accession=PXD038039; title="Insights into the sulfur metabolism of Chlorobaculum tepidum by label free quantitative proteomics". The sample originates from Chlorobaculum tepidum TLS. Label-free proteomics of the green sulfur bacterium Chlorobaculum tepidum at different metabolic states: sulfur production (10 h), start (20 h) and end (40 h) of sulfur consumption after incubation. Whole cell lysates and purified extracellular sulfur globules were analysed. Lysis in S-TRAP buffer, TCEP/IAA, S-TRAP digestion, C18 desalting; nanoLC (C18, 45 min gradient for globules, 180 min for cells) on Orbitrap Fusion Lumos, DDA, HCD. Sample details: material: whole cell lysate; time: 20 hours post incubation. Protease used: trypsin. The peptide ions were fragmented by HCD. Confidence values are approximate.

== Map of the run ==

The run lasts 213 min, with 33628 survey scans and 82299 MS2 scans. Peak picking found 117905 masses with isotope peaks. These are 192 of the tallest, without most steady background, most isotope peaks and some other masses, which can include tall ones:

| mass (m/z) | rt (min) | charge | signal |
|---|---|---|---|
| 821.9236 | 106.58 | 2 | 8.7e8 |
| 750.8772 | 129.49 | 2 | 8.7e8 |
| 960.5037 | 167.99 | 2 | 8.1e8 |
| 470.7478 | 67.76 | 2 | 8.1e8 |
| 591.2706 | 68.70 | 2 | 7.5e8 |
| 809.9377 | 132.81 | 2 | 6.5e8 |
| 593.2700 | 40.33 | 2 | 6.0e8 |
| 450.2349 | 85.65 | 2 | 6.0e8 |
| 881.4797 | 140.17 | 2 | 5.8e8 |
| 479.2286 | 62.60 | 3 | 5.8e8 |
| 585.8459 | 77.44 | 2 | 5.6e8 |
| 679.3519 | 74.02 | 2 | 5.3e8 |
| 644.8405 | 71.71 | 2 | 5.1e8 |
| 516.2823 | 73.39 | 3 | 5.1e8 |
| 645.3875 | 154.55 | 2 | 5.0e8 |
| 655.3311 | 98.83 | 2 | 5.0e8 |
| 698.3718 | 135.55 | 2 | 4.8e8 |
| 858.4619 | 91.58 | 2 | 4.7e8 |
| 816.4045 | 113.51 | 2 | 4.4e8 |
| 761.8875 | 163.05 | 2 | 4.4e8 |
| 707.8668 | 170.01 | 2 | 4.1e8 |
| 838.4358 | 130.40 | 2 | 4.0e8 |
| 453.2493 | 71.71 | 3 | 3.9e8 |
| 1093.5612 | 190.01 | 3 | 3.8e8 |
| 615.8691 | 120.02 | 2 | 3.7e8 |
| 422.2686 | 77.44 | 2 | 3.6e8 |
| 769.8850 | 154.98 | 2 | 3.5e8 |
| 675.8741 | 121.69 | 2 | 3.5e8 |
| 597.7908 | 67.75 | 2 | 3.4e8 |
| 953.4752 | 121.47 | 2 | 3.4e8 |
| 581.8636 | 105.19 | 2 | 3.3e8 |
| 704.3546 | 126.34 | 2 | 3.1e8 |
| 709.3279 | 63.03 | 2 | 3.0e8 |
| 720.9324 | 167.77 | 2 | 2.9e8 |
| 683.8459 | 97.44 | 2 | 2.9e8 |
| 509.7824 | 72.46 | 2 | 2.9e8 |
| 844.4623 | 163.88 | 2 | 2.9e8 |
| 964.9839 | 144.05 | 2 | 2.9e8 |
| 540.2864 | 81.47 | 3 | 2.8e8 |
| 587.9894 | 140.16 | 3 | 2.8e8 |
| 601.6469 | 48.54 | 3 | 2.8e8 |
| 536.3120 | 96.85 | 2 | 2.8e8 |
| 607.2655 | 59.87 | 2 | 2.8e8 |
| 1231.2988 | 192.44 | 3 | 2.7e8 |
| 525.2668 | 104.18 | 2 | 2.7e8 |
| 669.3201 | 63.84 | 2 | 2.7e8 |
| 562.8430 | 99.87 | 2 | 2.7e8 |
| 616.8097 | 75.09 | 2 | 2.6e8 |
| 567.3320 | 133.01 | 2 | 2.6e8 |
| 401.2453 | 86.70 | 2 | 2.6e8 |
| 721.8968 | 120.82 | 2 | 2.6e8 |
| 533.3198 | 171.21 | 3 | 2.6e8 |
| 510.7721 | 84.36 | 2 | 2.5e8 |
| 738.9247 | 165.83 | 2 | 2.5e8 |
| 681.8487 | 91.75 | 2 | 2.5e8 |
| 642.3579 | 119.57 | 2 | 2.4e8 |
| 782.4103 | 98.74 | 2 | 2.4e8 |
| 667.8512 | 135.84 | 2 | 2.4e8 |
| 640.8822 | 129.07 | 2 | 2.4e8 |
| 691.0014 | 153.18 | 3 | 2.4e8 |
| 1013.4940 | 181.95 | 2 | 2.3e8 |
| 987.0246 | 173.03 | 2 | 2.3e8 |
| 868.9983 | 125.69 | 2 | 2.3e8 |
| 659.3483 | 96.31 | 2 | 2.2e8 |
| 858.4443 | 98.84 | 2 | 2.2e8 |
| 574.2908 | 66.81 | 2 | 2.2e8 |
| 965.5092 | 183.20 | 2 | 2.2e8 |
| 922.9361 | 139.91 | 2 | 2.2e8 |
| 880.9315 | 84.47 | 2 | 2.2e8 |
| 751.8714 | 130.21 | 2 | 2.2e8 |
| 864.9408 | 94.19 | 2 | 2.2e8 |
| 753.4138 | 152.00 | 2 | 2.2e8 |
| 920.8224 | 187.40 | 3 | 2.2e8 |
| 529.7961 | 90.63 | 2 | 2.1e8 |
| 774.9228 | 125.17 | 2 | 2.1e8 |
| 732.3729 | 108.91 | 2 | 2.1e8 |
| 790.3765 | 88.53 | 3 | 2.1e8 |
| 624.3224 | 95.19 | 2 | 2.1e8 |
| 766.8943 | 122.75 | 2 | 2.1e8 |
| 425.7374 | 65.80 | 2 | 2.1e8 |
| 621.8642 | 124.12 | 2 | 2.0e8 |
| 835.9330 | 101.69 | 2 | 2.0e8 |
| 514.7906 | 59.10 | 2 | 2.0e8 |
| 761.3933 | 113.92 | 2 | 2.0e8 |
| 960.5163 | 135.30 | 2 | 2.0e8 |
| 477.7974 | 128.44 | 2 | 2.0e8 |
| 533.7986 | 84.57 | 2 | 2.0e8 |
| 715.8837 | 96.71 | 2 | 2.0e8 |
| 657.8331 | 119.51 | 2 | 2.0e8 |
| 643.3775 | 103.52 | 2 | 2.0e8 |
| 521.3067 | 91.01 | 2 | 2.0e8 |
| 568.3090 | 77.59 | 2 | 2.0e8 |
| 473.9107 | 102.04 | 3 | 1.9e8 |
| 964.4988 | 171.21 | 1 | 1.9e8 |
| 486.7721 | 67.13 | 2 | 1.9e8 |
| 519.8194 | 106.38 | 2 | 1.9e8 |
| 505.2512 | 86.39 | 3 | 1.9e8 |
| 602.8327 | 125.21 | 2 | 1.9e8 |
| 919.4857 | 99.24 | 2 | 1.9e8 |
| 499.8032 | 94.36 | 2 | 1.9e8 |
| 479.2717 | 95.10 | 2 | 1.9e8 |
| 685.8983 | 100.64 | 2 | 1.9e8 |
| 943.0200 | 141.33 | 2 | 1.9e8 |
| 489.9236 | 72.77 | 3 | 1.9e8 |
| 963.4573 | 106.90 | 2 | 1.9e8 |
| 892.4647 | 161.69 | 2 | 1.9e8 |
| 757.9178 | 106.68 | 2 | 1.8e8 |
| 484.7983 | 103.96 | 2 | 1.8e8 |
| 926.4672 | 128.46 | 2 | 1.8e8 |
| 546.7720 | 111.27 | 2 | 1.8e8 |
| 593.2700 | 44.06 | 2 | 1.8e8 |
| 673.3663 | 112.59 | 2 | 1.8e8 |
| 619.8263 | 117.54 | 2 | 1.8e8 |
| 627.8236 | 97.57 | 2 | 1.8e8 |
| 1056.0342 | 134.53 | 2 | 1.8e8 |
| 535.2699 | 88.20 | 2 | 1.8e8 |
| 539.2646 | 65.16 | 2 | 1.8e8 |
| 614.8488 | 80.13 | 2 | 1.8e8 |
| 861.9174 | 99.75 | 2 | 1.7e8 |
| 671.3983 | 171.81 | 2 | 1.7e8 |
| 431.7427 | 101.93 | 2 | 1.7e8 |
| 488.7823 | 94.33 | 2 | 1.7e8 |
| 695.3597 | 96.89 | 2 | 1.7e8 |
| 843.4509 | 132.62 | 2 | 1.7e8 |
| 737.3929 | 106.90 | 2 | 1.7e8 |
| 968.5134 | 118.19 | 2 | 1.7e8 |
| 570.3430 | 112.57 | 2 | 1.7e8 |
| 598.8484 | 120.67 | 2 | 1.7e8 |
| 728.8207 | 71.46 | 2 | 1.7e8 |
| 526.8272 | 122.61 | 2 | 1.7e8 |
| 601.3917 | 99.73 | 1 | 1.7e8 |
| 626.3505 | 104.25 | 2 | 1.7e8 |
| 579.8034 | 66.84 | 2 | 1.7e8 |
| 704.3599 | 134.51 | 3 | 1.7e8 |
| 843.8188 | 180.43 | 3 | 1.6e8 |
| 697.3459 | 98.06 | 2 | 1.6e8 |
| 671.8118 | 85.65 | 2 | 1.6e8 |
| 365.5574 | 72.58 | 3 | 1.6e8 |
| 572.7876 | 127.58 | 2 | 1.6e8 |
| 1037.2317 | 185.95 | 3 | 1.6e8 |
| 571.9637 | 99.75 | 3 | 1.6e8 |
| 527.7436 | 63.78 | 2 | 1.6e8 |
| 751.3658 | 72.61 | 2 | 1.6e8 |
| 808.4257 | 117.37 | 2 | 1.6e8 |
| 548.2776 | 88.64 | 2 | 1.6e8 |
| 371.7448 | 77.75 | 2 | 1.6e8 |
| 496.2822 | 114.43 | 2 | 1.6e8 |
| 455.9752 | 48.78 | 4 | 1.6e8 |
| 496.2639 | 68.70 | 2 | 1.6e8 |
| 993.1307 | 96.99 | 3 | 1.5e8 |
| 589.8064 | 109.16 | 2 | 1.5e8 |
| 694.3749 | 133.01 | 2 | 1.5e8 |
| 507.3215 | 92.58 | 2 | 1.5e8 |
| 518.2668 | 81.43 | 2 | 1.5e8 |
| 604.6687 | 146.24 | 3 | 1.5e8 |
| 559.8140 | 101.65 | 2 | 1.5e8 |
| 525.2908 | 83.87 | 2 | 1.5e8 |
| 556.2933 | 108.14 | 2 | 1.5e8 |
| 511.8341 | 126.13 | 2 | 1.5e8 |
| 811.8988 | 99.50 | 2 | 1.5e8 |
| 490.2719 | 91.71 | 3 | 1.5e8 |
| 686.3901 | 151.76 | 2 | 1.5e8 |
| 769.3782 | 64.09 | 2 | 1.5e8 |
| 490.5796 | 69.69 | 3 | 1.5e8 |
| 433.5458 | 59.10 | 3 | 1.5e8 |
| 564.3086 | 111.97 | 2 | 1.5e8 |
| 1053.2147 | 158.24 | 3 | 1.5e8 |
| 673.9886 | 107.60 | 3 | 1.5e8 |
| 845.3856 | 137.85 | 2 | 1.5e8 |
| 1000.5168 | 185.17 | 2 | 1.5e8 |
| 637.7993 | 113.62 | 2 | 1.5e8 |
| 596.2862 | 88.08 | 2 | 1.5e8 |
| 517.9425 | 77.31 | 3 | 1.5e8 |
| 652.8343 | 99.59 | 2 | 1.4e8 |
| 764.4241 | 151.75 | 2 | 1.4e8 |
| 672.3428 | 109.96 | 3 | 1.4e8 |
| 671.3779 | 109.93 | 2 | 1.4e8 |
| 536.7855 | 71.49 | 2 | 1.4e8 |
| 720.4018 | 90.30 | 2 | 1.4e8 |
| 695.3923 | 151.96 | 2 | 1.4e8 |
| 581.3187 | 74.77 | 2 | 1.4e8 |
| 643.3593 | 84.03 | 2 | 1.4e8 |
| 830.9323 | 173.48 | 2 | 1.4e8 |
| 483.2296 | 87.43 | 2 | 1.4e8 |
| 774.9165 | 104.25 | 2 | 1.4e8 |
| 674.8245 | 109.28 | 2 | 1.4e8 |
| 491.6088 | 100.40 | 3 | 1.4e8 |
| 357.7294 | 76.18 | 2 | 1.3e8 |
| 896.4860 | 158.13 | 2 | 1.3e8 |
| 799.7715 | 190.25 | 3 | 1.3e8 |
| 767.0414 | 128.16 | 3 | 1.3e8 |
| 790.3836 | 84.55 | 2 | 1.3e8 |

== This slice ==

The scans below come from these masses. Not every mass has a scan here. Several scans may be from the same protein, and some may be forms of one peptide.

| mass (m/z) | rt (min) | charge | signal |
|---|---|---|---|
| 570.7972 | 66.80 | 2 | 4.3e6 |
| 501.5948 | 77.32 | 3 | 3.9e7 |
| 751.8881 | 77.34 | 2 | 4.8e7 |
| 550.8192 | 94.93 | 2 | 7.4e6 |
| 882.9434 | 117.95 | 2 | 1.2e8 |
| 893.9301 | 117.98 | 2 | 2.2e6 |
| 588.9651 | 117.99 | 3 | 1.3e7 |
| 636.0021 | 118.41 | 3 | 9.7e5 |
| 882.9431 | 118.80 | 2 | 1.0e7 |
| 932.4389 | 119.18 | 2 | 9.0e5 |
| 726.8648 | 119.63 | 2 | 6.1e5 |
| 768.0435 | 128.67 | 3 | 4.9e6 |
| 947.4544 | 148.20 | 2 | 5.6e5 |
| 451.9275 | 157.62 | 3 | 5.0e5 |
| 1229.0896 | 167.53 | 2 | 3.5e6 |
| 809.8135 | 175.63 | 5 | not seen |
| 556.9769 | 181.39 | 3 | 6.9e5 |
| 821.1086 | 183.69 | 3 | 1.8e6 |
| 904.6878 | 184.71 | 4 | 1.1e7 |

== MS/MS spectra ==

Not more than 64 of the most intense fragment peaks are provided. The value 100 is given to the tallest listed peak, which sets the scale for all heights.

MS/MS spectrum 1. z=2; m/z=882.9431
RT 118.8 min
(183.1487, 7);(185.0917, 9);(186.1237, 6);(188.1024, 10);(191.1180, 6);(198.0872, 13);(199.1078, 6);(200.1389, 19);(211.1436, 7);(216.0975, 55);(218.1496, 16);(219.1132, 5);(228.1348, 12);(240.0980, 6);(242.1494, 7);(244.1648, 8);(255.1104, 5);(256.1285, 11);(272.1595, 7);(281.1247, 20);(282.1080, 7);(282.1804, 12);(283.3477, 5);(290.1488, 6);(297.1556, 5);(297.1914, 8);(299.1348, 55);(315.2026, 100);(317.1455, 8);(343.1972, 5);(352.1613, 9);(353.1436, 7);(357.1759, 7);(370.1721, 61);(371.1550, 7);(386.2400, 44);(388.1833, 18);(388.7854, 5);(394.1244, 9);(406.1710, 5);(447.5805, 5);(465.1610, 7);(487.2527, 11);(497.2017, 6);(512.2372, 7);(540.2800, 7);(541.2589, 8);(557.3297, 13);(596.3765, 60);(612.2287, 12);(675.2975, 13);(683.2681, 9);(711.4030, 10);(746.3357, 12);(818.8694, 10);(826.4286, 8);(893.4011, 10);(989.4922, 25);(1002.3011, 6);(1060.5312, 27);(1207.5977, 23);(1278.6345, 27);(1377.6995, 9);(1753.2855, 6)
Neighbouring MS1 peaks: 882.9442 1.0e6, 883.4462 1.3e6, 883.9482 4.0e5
What each peak is: 218.1496 y2, 315.2026 y3, 386.2400 y4, 596.3765 y6, 711.4030 y7, 826.4286 y8, 989.4922 y9, 1060.5312 y10, 1207.5977 y11, 1278.6345 y12, 1377.6995 y13, 216.0975 b2, 317.1455 b3, 388.1833 b4, 487.2527 b5, 200.1389 y2-H2O, 297.1914 y3-H2O, 198.0872 b2-H2O, 299.1348 b3-H2O, 370.1721 b4-H2O, 371.1550 b4-NH3, 540.2800 b6-H2O, 541.2589 b6-NH3, 188.1024 a2, 183.1487 int PI-CO, 191.1180 int AF-CO, 211.1436 int PI, 219.1132 int AF, 242.1494 int AVA, 272.1595 int TAV, 282.1804 int PIA, 290.1488 int AFA, 343.1972 int TAVA, 394.1244 int YDD, 465.1610 int AYDD, 497.2017 int FAYD
Candidates, best first:
  NTTAVAFAYDDPIAPAK 0.99
From: Large ribosomal subunit protein uL10 (rplJ, Q8KG17)

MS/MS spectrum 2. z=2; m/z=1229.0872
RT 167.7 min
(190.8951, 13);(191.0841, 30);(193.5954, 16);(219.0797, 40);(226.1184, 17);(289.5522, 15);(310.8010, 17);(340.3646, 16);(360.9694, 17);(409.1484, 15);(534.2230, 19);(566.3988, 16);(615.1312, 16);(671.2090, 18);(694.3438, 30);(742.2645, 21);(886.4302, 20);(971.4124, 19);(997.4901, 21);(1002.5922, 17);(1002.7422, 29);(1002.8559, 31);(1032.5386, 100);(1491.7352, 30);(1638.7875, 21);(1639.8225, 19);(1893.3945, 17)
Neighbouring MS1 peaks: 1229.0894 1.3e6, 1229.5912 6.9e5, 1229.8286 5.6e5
What each peak is: 694.3438 y6, 1032.5386 y9, 1491.7352 y14, 219.0797 b2, 534.2230 b5, 191.0841 a2, 226.1184 int PQ
Candidates, best first:
  M[Oxidation]ASIDGQVFGSDSLPQLSEMLSK isolated at M+1 0.90
From: Large ribosomal subunit protein uL10 (rplJ, Q8KG17)

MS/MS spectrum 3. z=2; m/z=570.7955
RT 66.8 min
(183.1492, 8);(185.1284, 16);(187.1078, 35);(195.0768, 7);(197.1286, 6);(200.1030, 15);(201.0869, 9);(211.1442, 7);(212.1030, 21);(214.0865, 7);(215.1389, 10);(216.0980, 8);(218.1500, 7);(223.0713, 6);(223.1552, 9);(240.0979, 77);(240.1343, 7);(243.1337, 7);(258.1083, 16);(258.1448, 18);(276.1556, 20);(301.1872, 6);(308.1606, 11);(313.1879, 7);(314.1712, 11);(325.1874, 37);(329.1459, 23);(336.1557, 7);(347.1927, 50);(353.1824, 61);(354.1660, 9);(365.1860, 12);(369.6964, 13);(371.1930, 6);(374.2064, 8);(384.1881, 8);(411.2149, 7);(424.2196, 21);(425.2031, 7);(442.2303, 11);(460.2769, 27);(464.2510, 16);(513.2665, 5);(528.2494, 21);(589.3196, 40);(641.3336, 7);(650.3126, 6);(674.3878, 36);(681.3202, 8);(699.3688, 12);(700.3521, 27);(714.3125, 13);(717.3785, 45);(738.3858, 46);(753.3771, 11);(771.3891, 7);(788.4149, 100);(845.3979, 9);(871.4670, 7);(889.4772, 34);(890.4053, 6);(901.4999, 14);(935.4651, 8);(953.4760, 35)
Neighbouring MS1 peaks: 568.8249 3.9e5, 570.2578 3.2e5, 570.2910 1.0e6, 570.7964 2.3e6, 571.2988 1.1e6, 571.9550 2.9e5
What each peak is: 276.1556 y2, 347.1927 y3, 460.2769 y4, 589.3196 y5, 717.3785 y6, 788.4149 y7, 901.4999 y8, 240.0979 b2, 353.1824 b3, 424.2196 b4, 681.3202 b6, 258.1448 y2-H2O, 699.3688 y6-H2O, 700.3521 y6-NH3, 771.3891 y7-NH3, 223.0713 b2-NH3, 336.1557 b3-NH3, 212.1030 a2, 325.1874 a3, 185.1284 int IA, 200.1030 int AQ, 201.0869 int AE, 215.1389 int EI-CO, 243.1337 int EI, 258.1083 int QE, 313.1879 int QIA, 314.1712 int EIA, 329.1459 int AQE, 371.1930 int QEI, 442.2303 int IAQE
Candidates, best first:
  [Glu->pyro-Glu]-EQIAQEIAEK 0.75
From: Large ribosomal subunit protein uL10 (rplJ, Q8KG17), if the peptide is right

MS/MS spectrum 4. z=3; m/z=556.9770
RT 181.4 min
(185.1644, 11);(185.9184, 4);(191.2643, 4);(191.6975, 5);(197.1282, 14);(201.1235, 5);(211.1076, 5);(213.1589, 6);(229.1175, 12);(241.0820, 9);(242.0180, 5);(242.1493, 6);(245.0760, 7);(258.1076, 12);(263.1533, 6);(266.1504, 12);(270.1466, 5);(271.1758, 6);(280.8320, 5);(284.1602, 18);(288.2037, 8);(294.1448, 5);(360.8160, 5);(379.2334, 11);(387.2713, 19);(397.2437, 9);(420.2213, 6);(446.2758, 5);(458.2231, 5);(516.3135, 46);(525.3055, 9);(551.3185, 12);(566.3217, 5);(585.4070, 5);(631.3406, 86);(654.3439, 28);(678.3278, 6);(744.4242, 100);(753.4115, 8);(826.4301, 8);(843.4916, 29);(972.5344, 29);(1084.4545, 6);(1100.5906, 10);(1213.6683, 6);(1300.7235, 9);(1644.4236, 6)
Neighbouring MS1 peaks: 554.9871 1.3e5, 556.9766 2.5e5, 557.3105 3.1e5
What each peak is: 288.2037 y2, 387.2713 y3, 516.3135 y4, 631.3406 y5, 744.4242 y6, 843.4916 y7, 972.5344 y8, 1100.5906 y9, 1213.6683 y10, 270.1466 b3, 826.4301 b8, 271.1758 y2-NH3, 551.3185 b6-H2O, 242.1493 a3, 185.1644 int VI-CO, 197.1282 int PV, 201.1235 int SI, 211.1076 int EV-H2O, 213.1589 int VI, 229.1175 int EV, 245.0760 int DE, 258.1076 int QE, 266.1504 int PVS-H2O, 284.1602 int PVS, 397.2437 int PVSI, 458.2231 int SIQE, 525.3055 int PVSIQ, 654.3439 int PVSIQE
Candidates, best first:
  TAPVSIQEVIDEVIR 0.99
From: histidine kinase (CT2060, Q8KAU2)

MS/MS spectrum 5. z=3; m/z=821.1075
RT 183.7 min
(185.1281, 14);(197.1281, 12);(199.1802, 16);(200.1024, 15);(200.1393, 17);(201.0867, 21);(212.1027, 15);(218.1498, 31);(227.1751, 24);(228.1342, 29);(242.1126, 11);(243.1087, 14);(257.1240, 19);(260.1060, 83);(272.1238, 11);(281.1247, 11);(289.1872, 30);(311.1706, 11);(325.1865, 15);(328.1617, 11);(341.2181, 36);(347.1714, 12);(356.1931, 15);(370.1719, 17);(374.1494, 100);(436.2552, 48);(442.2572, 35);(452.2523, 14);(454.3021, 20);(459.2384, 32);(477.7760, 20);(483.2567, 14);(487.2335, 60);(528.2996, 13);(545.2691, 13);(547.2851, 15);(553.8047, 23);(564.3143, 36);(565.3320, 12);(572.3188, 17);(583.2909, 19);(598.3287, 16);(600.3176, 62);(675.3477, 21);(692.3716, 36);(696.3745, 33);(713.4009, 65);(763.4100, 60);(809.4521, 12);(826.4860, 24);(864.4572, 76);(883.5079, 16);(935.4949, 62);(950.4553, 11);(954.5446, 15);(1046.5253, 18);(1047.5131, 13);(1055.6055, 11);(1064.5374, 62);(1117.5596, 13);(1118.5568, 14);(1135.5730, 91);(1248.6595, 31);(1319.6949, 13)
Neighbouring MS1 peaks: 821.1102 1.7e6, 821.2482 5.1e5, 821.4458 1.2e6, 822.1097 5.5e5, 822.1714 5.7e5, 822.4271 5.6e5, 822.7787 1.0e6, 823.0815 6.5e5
What each peak is: 218.1498 y2, 289.1872 y3, 436.2552 y4, 564.3143 y5, 692.3716 y6, 763.4100 y7, 864.4572 y8, 935.4949 y9, 1064.5374 y10, 1135.5730 y11, 1248.6595 y12, 1319.6949 y13, 260.1060 b2, 374.1494 b3, 487.2335 b4, 600.3176 b5, 713.4009 b6, 826.4860 b7, 883.5079 b8, 954.5446 b9, 200.1393 y2-H2O, 547.2851 y5-NH3, 675.3477 y6-NH3, 1046.5253 y10-H2O, 1047.5131 y10-NH3, 1117.5596 y11-H2O, 1118.5568 y11-NH3, 583.2909 b5-NH3, 696.3745 b6-NH3, 809.4521 b7-NH3, 459.2384 a4, 572.3188 a5, 185.1281 int AI, 199.1802 int IL-CO, 200.1024 int AQ, 201.0867 int AE, 227.1751 int IL, 228.1342 int NI, 243.1087 int QN, 257.1240 int QQ, 272.1238 int AEA, 328.1617 int AQQ, 341.2181 int NIL, 347.1714 int QFA, 356.1931 int QNI, 454.3021 int NILI
Candidates, best first:
  MQNILIIGATSAIAEATAQQFAAK 0.99
From: Oxidoreductase, short-chain dehydrogenase/reductase family (CT0169, Q8KG01)

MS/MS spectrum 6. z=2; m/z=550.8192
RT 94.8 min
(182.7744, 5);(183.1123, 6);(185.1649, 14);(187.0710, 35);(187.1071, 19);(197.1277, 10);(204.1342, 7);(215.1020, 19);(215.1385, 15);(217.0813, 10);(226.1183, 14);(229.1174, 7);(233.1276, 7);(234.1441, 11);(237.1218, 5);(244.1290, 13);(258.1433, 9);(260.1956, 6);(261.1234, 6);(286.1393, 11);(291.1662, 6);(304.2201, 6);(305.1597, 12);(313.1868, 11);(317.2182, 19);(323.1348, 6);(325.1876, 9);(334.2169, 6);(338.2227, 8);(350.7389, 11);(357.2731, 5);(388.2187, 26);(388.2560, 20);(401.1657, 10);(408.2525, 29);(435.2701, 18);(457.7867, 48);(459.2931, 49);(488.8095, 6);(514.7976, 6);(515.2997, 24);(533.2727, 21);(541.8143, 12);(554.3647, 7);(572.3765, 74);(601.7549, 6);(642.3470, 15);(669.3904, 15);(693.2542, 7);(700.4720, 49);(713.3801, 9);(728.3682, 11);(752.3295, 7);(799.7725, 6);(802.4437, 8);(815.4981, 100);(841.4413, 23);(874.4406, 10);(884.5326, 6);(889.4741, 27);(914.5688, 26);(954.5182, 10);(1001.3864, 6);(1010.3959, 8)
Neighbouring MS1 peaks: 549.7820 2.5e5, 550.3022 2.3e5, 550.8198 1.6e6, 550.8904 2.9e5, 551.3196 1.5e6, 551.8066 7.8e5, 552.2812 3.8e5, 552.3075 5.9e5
What each peak is: 260.1956 y2, 317.2182 y3, 388.2560 y4, 459.2931 y5, 572.3765 y6, 700.4720 y7, 350.7389 y7++, 815.4981 y8, 408.2525 y8++, 914.5688 y9, 457.7867 y9++, 515.2997 y10++, 187.0710 b2, 286.1393 b3, 401.1657 b4, 642.3470 b6, 713.3801 b7, 841.4413 b9, 954.5182 b10, 258.1433 a3, 541.8143 prec-H2O++, 187.1071 int DV-CO, 215.1020 int DV, 244.1290 int DK, 313.1868 int LAAG
Candidates, best first:
  ADVDKLAAGLK 0.99
From: Large ribosomal subunit protein uL10 (rplJ, Q8KG17)

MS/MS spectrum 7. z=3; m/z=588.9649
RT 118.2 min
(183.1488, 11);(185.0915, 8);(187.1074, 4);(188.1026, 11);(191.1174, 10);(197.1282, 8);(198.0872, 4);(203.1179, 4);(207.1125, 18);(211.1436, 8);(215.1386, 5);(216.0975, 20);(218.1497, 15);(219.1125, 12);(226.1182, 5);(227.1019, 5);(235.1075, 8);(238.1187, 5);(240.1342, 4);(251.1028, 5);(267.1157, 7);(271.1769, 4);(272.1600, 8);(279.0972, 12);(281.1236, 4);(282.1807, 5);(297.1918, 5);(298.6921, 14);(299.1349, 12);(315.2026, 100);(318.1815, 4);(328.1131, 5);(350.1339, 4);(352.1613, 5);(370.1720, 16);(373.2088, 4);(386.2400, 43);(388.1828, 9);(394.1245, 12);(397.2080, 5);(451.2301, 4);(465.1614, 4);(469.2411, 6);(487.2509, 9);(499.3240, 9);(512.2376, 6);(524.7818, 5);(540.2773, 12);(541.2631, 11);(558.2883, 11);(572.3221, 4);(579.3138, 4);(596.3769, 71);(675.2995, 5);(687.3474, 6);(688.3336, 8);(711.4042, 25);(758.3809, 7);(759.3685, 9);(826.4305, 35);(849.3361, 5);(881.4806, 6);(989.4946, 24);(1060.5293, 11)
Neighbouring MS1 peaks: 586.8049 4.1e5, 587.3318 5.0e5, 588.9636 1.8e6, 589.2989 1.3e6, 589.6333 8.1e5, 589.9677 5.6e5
Same neutral mass as scan 1, at another charge. The peaks in common include scan 1's y2, y3, y4, y6, y7, y8, y9 and y10.
What each peak is: 218.1497 y2, 315.2026 y3, 386.2400 y4, 499.3240 y5, 596.3769 y6, 298.6921 y6++, 711.4042 y7, 826.4305 y8, 989.4946 y9, 1060.5293 y10, 216.0975 b2, 388.1828 b4, 487.2509 b5, 558.2883 b6, 297.1918 y3-H2O, 198.0872 b2-H2O, 299.1349 b3-H2O, 370.1720 b4-H2O, 469.2411 b5-H2O, 540.2773 b6-H2O, 541.2631 b6-NH3, 687.3474 b7-H2O, 688.3336 b7-NH3, 758.3809 b8-H2O, 759.3685 b8-NH3, 188.1026 a2, 183.1488 int PI-CO, 191.1174 int AF-CO, 207.1125 int AY-CO, 211.1436 int PI, 219.1125 int AF, 235.1075 int AY, 240.1342 int APA, 251.1028 int YD-CO, 272.1600 int TAV, 279.0972 int YD, 282.1807 int PIA, 318.1815 int VAF, 328.1131 int DDP, 350.1339 int AYD, 373.2088 int TTAV, 394.1245 int YDD, 397.2080 int DPIA, 465.1614 int AYDD
Candidates, best first:
  NTTAVAFAYDDPIAPAK 0.99
From: Large ribosomal subunit protein uL10 (rplJ, Q8KG17)

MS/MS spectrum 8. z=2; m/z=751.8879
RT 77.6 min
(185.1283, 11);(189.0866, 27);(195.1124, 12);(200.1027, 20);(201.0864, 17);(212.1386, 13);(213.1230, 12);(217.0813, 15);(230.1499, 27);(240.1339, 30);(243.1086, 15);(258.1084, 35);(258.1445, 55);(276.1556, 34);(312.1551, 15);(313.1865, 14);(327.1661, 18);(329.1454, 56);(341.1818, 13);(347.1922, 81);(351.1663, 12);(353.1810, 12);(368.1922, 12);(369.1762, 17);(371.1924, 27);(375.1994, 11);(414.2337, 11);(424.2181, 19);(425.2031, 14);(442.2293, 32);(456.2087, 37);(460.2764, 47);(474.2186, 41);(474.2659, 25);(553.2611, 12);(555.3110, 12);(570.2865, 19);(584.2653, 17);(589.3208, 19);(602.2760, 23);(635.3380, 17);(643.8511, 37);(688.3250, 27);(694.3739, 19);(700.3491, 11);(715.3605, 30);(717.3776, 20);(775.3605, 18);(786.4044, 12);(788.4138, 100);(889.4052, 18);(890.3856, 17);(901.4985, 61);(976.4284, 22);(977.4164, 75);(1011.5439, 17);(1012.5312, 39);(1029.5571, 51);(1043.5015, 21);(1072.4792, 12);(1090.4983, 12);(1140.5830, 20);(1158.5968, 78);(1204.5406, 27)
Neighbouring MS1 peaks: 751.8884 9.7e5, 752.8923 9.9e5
What each peak is: 276.1556 y2, 347.1922 y3, 460.2764 y4, 589.3208 y5, 717.3776 y6, 788.4138 y7, 901.4985 y8, 1029.5571 y9, 1158.5968 y10, 643.8511 y11++, 694.3739 y12++, 217.0813 b2, 474.2186 b4, 602.2760 b5, 715.3605 b6, 786.4044 b7, 1043.5015 b9, 258.1445 y2-H2O, 700.3491 y6-NH3, 1011.5439 y9-H2O, 1012.5312 y9-NH3, 1140.5830 y10-H2O, 635.3380 y11-NH3++, 327.1661 b3-H2O, 456.2087 b4-H2O, 584.2653 b5-H2O, 570.2865 b10-NH3++, 189.0866 a2, 185.1283 int IA, 200.1027 int AQ, 201.0864 int AE, 212.1386 int TK-H2O, 230.1499 int TK, 258.1084 int EQ, 313.1865 int QIA, 329.1454 int AQE, 353.1810 int EQI-H2O, 371.1924 int EQI, 442.2293 int EQIA
Candidates, best first:
  DTKEQIAQEIAEK 0.99
From: Large ribosomal subunit protein uL10 (rplJ, Q8KG17)

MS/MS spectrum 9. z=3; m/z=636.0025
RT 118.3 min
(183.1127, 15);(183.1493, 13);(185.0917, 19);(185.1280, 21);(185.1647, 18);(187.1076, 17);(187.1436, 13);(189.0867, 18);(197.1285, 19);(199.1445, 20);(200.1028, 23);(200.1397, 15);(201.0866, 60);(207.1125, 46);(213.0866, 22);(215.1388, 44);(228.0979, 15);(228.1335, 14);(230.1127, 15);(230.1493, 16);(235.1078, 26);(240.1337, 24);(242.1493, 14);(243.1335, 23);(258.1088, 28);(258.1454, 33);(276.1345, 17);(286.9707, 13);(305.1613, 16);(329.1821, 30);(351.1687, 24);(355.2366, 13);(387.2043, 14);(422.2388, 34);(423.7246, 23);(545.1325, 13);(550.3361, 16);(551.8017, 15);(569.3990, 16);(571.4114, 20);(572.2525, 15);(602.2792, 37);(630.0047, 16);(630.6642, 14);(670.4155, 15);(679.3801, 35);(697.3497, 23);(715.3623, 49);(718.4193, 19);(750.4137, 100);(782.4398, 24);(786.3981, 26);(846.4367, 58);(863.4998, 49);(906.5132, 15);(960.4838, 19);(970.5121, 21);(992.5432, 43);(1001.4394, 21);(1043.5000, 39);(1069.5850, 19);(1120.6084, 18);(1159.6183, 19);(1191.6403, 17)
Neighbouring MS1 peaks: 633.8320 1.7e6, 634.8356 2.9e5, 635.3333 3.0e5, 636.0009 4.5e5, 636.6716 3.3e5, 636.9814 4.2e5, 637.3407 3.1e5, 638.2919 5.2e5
Compared with scan 8, the neutral mass is about 403.22 Da heavier. Shared peaks include that scan's b5, b6, b7 and b9. Moved by the same mass: that scan's y2 to 679.3801 (y5 here), y3 to 750.4137 (y6 here), y4 to 863.4998 (y7 here), y5 to 992.5432 (y8 here), y6 to 1120.6084 (y9 here).
What each peak is: 422.2388 y3, 550.3361 y4, 679.3801 y5, 750.4137 y6, 863.4998 y7, 992.5432 y8, 1120.6084 y9, 1191.6403 y10, 602.2792 b5, 715.3623 b6, 786.3981 b7, 1043.5000 b9, 258.1454 y2-NH3, 551.8017 y9-H2O++, 697.3497 b6-H2O, 189.0867 a2, 630.0047 prec-H2O+++, 329.1821 int AEK
Candidates, best first:
  DTKEQIAQEIAEKFQK 0.99
From: Large ribosomal subunit protein uL10 (rplJ, Q8KG17)

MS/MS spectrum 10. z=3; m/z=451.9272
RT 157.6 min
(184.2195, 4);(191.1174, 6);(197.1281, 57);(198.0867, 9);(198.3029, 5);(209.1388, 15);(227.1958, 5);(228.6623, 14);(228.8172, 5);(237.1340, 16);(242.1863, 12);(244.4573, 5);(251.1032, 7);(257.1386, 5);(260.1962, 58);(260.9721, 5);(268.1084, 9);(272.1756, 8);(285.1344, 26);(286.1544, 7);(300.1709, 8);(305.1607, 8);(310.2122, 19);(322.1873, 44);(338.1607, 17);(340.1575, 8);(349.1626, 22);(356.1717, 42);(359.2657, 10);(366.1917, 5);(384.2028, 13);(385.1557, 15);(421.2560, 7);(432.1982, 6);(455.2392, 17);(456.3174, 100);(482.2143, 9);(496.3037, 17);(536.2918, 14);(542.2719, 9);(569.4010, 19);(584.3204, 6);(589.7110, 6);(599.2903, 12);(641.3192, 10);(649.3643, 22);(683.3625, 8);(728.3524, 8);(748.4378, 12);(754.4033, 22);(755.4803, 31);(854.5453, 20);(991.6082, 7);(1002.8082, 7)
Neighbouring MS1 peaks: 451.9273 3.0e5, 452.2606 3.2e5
What each peak is: 260.1962 y2, 359.2657 y3, 456.3174 y4, 228.6623 y4++, 569.4010 y5, 755.4803 y6, 854.5453 y7, 991.6082 y8, 496.3037 y8++, 599.2903 b6, 242.1863 y2-H2O, 198.0867 b3-H2O, 482.2143 b5-H2O, 310.2122 int LPV, 356.1717 int AFH, 384.2028 int FHV, 455.2392 int AFHV
Candidates, best first:
  GSAFHVWLPVIK 0.99
From: histidine kinase (CT2060, Q8KAU2)

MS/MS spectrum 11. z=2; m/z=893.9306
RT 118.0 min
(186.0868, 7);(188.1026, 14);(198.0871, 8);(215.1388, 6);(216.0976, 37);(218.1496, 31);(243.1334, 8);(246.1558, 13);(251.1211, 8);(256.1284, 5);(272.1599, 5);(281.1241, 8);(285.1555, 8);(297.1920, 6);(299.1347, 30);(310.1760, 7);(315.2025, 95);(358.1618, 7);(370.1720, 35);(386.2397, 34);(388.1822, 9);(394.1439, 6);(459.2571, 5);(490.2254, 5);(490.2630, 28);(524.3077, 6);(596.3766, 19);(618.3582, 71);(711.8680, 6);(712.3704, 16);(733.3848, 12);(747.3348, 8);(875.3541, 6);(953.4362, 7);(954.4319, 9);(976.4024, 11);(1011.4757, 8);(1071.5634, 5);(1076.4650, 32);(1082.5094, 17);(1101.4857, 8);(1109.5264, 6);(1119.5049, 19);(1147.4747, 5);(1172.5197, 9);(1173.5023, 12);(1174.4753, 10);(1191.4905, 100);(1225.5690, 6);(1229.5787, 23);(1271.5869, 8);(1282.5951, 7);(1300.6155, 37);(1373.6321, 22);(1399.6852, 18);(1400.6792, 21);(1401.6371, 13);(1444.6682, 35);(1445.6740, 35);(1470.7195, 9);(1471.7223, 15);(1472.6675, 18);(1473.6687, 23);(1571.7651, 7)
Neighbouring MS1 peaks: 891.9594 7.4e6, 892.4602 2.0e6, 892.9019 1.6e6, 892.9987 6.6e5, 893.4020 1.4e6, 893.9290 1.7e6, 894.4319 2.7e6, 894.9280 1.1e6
Compared with scan 7, the neutral mass is about 21.97 Da heavier. Shared peaks include scan 7's b2, b4, y2, y3, y4 and y6. Moved by the same mass: scan 7's y7 to 733.3848, y9 to 1011.4757, y10 to 1082.5094.
What each peak is: 218.1496 y2, 315.2025 y3, 386.2397 y4, 596.3766 y6, 733.3848 y7, 1011.4757 y9, 1082.5094 y10, 1229.5787 y11, 1300.6155 y12, 1399.6852 y13, 1470.7195 y14, 1571.7651 y15, 216.0976 b2, 388.1822 b4, 1191.4905 b11, 1401.6371 b13, 1472.6675 b14, 297.1920 y3-H2O, 1282.5951 y12-H2O, 198.0871 b2-H2O, 299.1347 b3-H2O, 370.1720 b4-H2O, 1174.4753 b11-NH3, 188.1026 a2, 1373.6321 a13, 1444.6682 a14, 272.1599 int TAV, 1400.6792 y13 iso1, 1445.6740 a14 iso1, 1471.7223 y14 iso1, 1473.6687 b14 iso1
Candidates, best first:
  NTTAVAFAYDDPIAPAK + a sodium ion in place of a proton (+21.982 Da) (site open) 0.90
From: Large ribosomal subunit protein uL10 (rplJ, Q8KG17)

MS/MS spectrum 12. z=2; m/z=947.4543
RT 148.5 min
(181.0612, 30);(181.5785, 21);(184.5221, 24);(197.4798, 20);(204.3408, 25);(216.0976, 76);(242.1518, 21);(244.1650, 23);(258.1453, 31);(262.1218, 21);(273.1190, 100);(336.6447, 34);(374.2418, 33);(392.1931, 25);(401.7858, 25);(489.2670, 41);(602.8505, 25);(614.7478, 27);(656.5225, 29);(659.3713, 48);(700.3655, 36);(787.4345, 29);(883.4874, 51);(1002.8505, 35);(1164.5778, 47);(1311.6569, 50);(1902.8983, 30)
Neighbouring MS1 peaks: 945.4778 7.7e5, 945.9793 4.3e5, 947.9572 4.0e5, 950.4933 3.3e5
What each peak is: 374.2418 y3, 489.2670 y4, 659.3713 y6, 787.4345 y7, 1164.5778 y10, 1311.6569 y11, 216.0976 b2, 273.1190 b3, 258.1453 y2-NH3
Candidates, best first:
  SQGFYFTEFQGLDVQK 0.99
From: Large ribosomal subunit protein uL10 (rplJ, Q8KG17)

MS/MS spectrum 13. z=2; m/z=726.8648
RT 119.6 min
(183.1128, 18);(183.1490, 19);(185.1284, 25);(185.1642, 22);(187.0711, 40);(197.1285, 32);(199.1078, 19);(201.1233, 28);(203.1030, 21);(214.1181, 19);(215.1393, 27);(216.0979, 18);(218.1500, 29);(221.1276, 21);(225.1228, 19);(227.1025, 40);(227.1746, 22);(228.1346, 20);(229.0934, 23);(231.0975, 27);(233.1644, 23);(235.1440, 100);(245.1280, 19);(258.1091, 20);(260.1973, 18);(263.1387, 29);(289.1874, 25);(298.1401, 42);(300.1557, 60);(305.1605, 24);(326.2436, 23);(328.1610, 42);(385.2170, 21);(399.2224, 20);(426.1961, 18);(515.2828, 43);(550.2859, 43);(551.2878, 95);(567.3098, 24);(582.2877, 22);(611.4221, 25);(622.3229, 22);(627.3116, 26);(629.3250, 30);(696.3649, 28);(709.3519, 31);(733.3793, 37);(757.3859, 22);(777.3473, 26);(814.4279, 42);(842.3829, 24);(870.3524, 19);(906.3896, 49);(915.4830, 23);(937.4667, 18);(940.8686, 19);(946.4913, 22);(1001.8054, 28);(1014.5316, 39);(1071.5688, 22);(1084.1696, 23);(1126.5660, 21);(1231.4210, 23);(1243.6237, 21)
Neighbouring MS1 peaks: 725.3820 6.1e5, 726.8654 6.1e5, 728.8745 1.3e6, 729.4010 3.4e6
What each peak is: nothing assigned
Candidates, best first: no peptide assigned

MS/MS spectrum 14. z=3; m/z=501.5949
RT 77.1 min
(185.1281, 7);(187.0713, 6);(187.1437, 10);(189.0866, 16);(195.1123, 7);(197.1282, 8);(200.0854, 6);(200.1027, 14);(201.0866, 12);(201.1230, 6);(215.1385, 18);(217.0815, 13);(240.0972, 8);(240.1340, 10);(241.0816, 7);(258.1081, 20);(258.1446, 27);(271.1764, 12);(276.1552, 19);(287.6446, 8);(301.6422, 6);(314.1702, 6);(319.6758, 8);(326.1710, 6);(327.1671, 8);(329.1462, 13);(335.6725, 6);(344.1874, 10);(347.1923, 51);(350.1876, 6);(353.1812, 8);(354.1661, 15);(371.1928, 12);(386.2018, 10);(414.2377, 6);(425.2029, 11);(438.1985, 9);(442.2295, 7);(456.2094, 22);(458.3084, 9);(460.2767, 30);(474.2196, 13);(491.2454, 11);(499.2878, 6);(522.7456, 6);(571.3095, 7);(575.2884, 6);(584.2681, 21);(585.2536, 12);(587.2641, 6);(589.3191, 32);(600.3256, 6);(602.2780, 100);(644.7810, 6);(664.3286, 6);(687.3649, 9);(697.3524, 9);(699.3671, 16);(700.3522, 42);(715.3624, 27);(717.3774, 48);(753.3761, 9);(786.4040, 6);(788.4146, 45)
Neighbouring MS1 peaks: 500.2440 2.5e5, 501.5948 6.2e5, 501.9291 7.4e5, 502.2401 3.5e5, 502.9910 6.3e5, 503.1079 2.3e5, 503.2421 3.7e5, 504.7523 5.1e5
Same neutral mass as scan 8, at another charge. Shared peaks include scan 8's b6, b7, y2, y3, y4, y5, y6 and y7.
What each peak is: 276.1552 y2, 347.1923 y3, 460.2767 y4, 589.3191 y5, 717.3774 y6, 788.4146 y7, 217.0815 b2, 474.2196 b4, 602.2780 b5, 301.6422 b5++, 715.3624 b6, 786.4040 b7, 258.1446 y2-H2O, 571.3095 y5-H2O, 699.3671 y6-H2O, 700.3522 y6-NH3, 350.1876 y6-H2O++, 386.2018 y7-NH3++, 327.1671 b3-H2O, 456.2094 b4-H2O, 584.2681 b5-H2O, 585.2536 b5-NH3, 697.3524 b6-H2O, 189.0866 a2, 687.3649 a6, 185.1281 int IA, 200.1027 int AQ, 201.0866 int AE, 240.0972 int EQ-H2O, 258.1081 int EQ, 314.1702 int EIA, 329.1462 int AQE, 353.1812 int EQI-H2O, 371.1928 int EQI, 442.2295 int EQIA, 499.2878 int KEQI
Candidates, best first:
  DTKEQIAQEIAEK 0.99
From: Large ribosomal subunit protein uL10 (rplJ, Q8KG17)

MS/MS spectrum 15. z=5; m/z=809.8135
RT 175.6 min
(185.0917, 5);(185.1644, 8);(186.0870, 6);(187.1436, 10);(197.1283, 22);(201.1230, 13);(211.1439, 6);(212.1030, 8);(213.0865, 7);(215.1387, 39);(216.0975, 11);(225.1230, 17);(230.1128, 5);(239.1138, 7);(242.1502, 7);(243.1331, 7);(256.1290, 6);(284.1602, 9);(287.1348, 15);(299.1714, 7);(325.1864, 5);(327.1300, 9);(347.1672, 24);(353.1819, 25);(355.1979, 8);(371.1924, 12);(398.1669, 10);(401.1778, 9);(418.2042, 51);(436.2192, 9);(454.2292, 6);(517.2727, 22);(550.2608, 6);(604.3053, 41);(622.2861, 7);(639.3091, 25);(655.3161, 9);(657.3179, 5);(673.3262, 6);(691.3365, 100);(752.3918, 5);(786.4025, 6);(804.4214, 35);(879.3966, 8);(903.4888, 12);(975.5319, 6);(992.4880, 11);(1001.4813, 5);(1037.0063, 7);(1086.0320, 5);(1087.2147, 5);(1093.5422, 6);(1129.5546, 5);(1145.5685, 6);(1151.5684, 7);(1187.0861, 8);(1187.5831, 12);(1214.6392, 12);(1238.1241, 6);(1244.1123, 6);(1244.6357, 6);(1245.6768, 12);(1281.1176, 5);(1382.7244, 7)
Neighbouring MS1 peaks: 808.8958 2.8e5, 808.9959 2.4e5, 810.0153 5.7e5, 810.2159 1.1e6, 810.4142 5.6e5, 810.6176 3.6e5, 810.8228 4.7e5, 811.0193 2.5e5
What each peak is: 347.1672 y3, 418.2042 y4, 517.2727 y5, 604.3053 y6, 691.3365 y7, 804.4214 y8, 903.4888 y9, 1245.6768 y13, 243.1331 b2, 371.1924 b3, 657.3179 b6, 401.1778 y4-NH3, 673.3262 y7-H2O, 786.4025 y8-H2O, 225.1230 b2-H2O, 353.1819 b3-H2O, 454.2292 b4-H2O, 639.3091 b6-H2O, 752.3918 b7-H2O, 215.1387 a2, 186.0870 int NA, 201.1230 int LS, 212.1030 int QT-H2O, 216.0975 int TN, 230.1128 int QT, 239.1138 int TH, 242.1502 int LQ, 287.1348 int TNA, 299.1714 int NAL
Candidates, best first:
  ELQTNALSTISLLTHTANTMEQQHHGTIAVISSVAGDR 0.90
From: Oxidoreductase, short-chain dehydrogenase/reductase family (CT0169, Q8KG01)

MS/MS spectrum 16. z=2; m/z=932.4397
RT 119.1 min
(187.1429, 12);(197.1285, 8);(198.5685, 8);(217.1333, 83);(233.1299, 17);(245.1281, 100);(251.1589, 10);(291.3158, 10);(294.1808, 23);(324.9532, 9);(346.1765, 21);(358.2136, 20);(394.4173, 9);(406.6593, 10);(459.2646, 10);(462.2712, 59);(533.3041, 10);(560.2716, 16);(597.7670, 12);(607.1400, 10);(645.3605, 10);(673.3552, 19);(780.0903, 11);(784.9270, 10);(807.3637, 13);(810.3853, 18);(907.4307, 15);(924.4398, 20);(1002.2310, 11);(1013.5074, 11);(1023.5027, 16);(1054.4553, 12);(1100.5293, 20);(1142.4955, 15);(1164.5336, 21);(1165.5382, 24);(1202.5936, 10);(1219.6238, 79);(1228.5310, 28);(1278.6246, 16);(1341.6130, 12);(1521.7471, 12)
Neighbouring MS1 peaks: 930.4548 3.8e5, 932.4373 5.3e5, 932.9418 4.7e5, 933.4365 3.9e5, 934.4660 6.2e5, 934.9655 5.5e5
What each peak is: nothing assigned
Candidates, best first: no reliable match

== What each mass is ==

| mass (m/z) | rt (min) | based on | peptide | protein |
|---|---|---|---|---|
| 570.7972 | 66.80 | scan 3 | [Glu->pyro-Glu]-EQIAQEIAEK (uncertain) | rplJ, if the peptide is right |
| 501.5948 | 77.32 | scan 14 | DTKEQIAQEIAEK | rplJ |
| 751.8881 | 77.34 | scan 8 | DTKEQIAQEIAEK | rplJ |
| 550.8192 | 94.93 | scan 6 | ADVDKLAAGLK | rplJ |
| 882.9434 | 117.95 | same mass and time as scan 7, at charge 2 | NTTAVAFAYDDPIAPAK | rplJ |
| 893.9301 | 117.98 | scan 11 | NTTAVAFAYDDPIAPAK plus a sodium ion in place of a proton (+21.982 Da), site not determined | rplJ |
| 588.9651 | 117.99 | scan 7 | NTTAVAFAYDDPIAPAK | rplJ |
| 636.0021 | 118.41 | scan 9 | DTKEQIAQEIAEKFQK | rplJ |
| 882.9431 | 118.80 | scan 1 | NTTAVAFAYDDPIAPAK | rplJ |
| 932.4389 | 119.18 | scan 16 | no label | - |
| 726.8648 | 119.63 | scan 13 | no label | - |
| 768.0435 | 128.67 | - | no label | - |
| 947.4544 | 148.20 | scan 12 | SQGFYFTEFQGLDVQK | rplJ |
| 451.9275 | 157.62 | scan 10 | GSAFHVWLPVIK | histidine kinase (Q8KAU2) |
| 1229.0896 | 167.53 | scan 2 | M[Oxidation]ASIDGQVFGSDSLPQLSEMLSK isolated at M+1 | rplJ |
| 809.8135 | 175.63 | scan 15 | ELQTNALSTISLLTHTANTMEQQHHGTIAVISSVAGDR | Oxidoreductase, short-chain dehydrogenase/reductase family (Q8KG01) |
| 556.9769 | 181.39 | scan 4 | TAPVSIQEVIDEVIR | histidine kinase (Q8KAU2) |
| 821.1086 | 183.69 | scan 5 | MQNILIIGATSAIAEATAQQFAAK | Oxidoreductase, short-chain dehydrogenase/reductase family (Q8KG01) |
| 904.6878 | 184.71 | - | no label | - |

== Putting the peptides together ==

- Scans 1, 2, 6, 7, 8, 9, 11, 12 and 14: 6 peptides of Large ribosomal subunit protein uL10 (rplJ, Q8KG17). These scans cover residues 5-36, 67-94 and 110-132 of its 173 residues. Scan 3 may belong here too.
- Scans 4 and 10: 2 peptides of histidine kinase (CT2060, Q8KAU2). These scans cover residues 366-380 and 518-529 of its 675 residues.
- Scans 5 and 15: 2 peptides of Oxidoreductase, short-chain dehydrogenase/reductase family (CT0169, Q8KG01). These scans cover residues 1-24 and 106-143 of its 246 residues.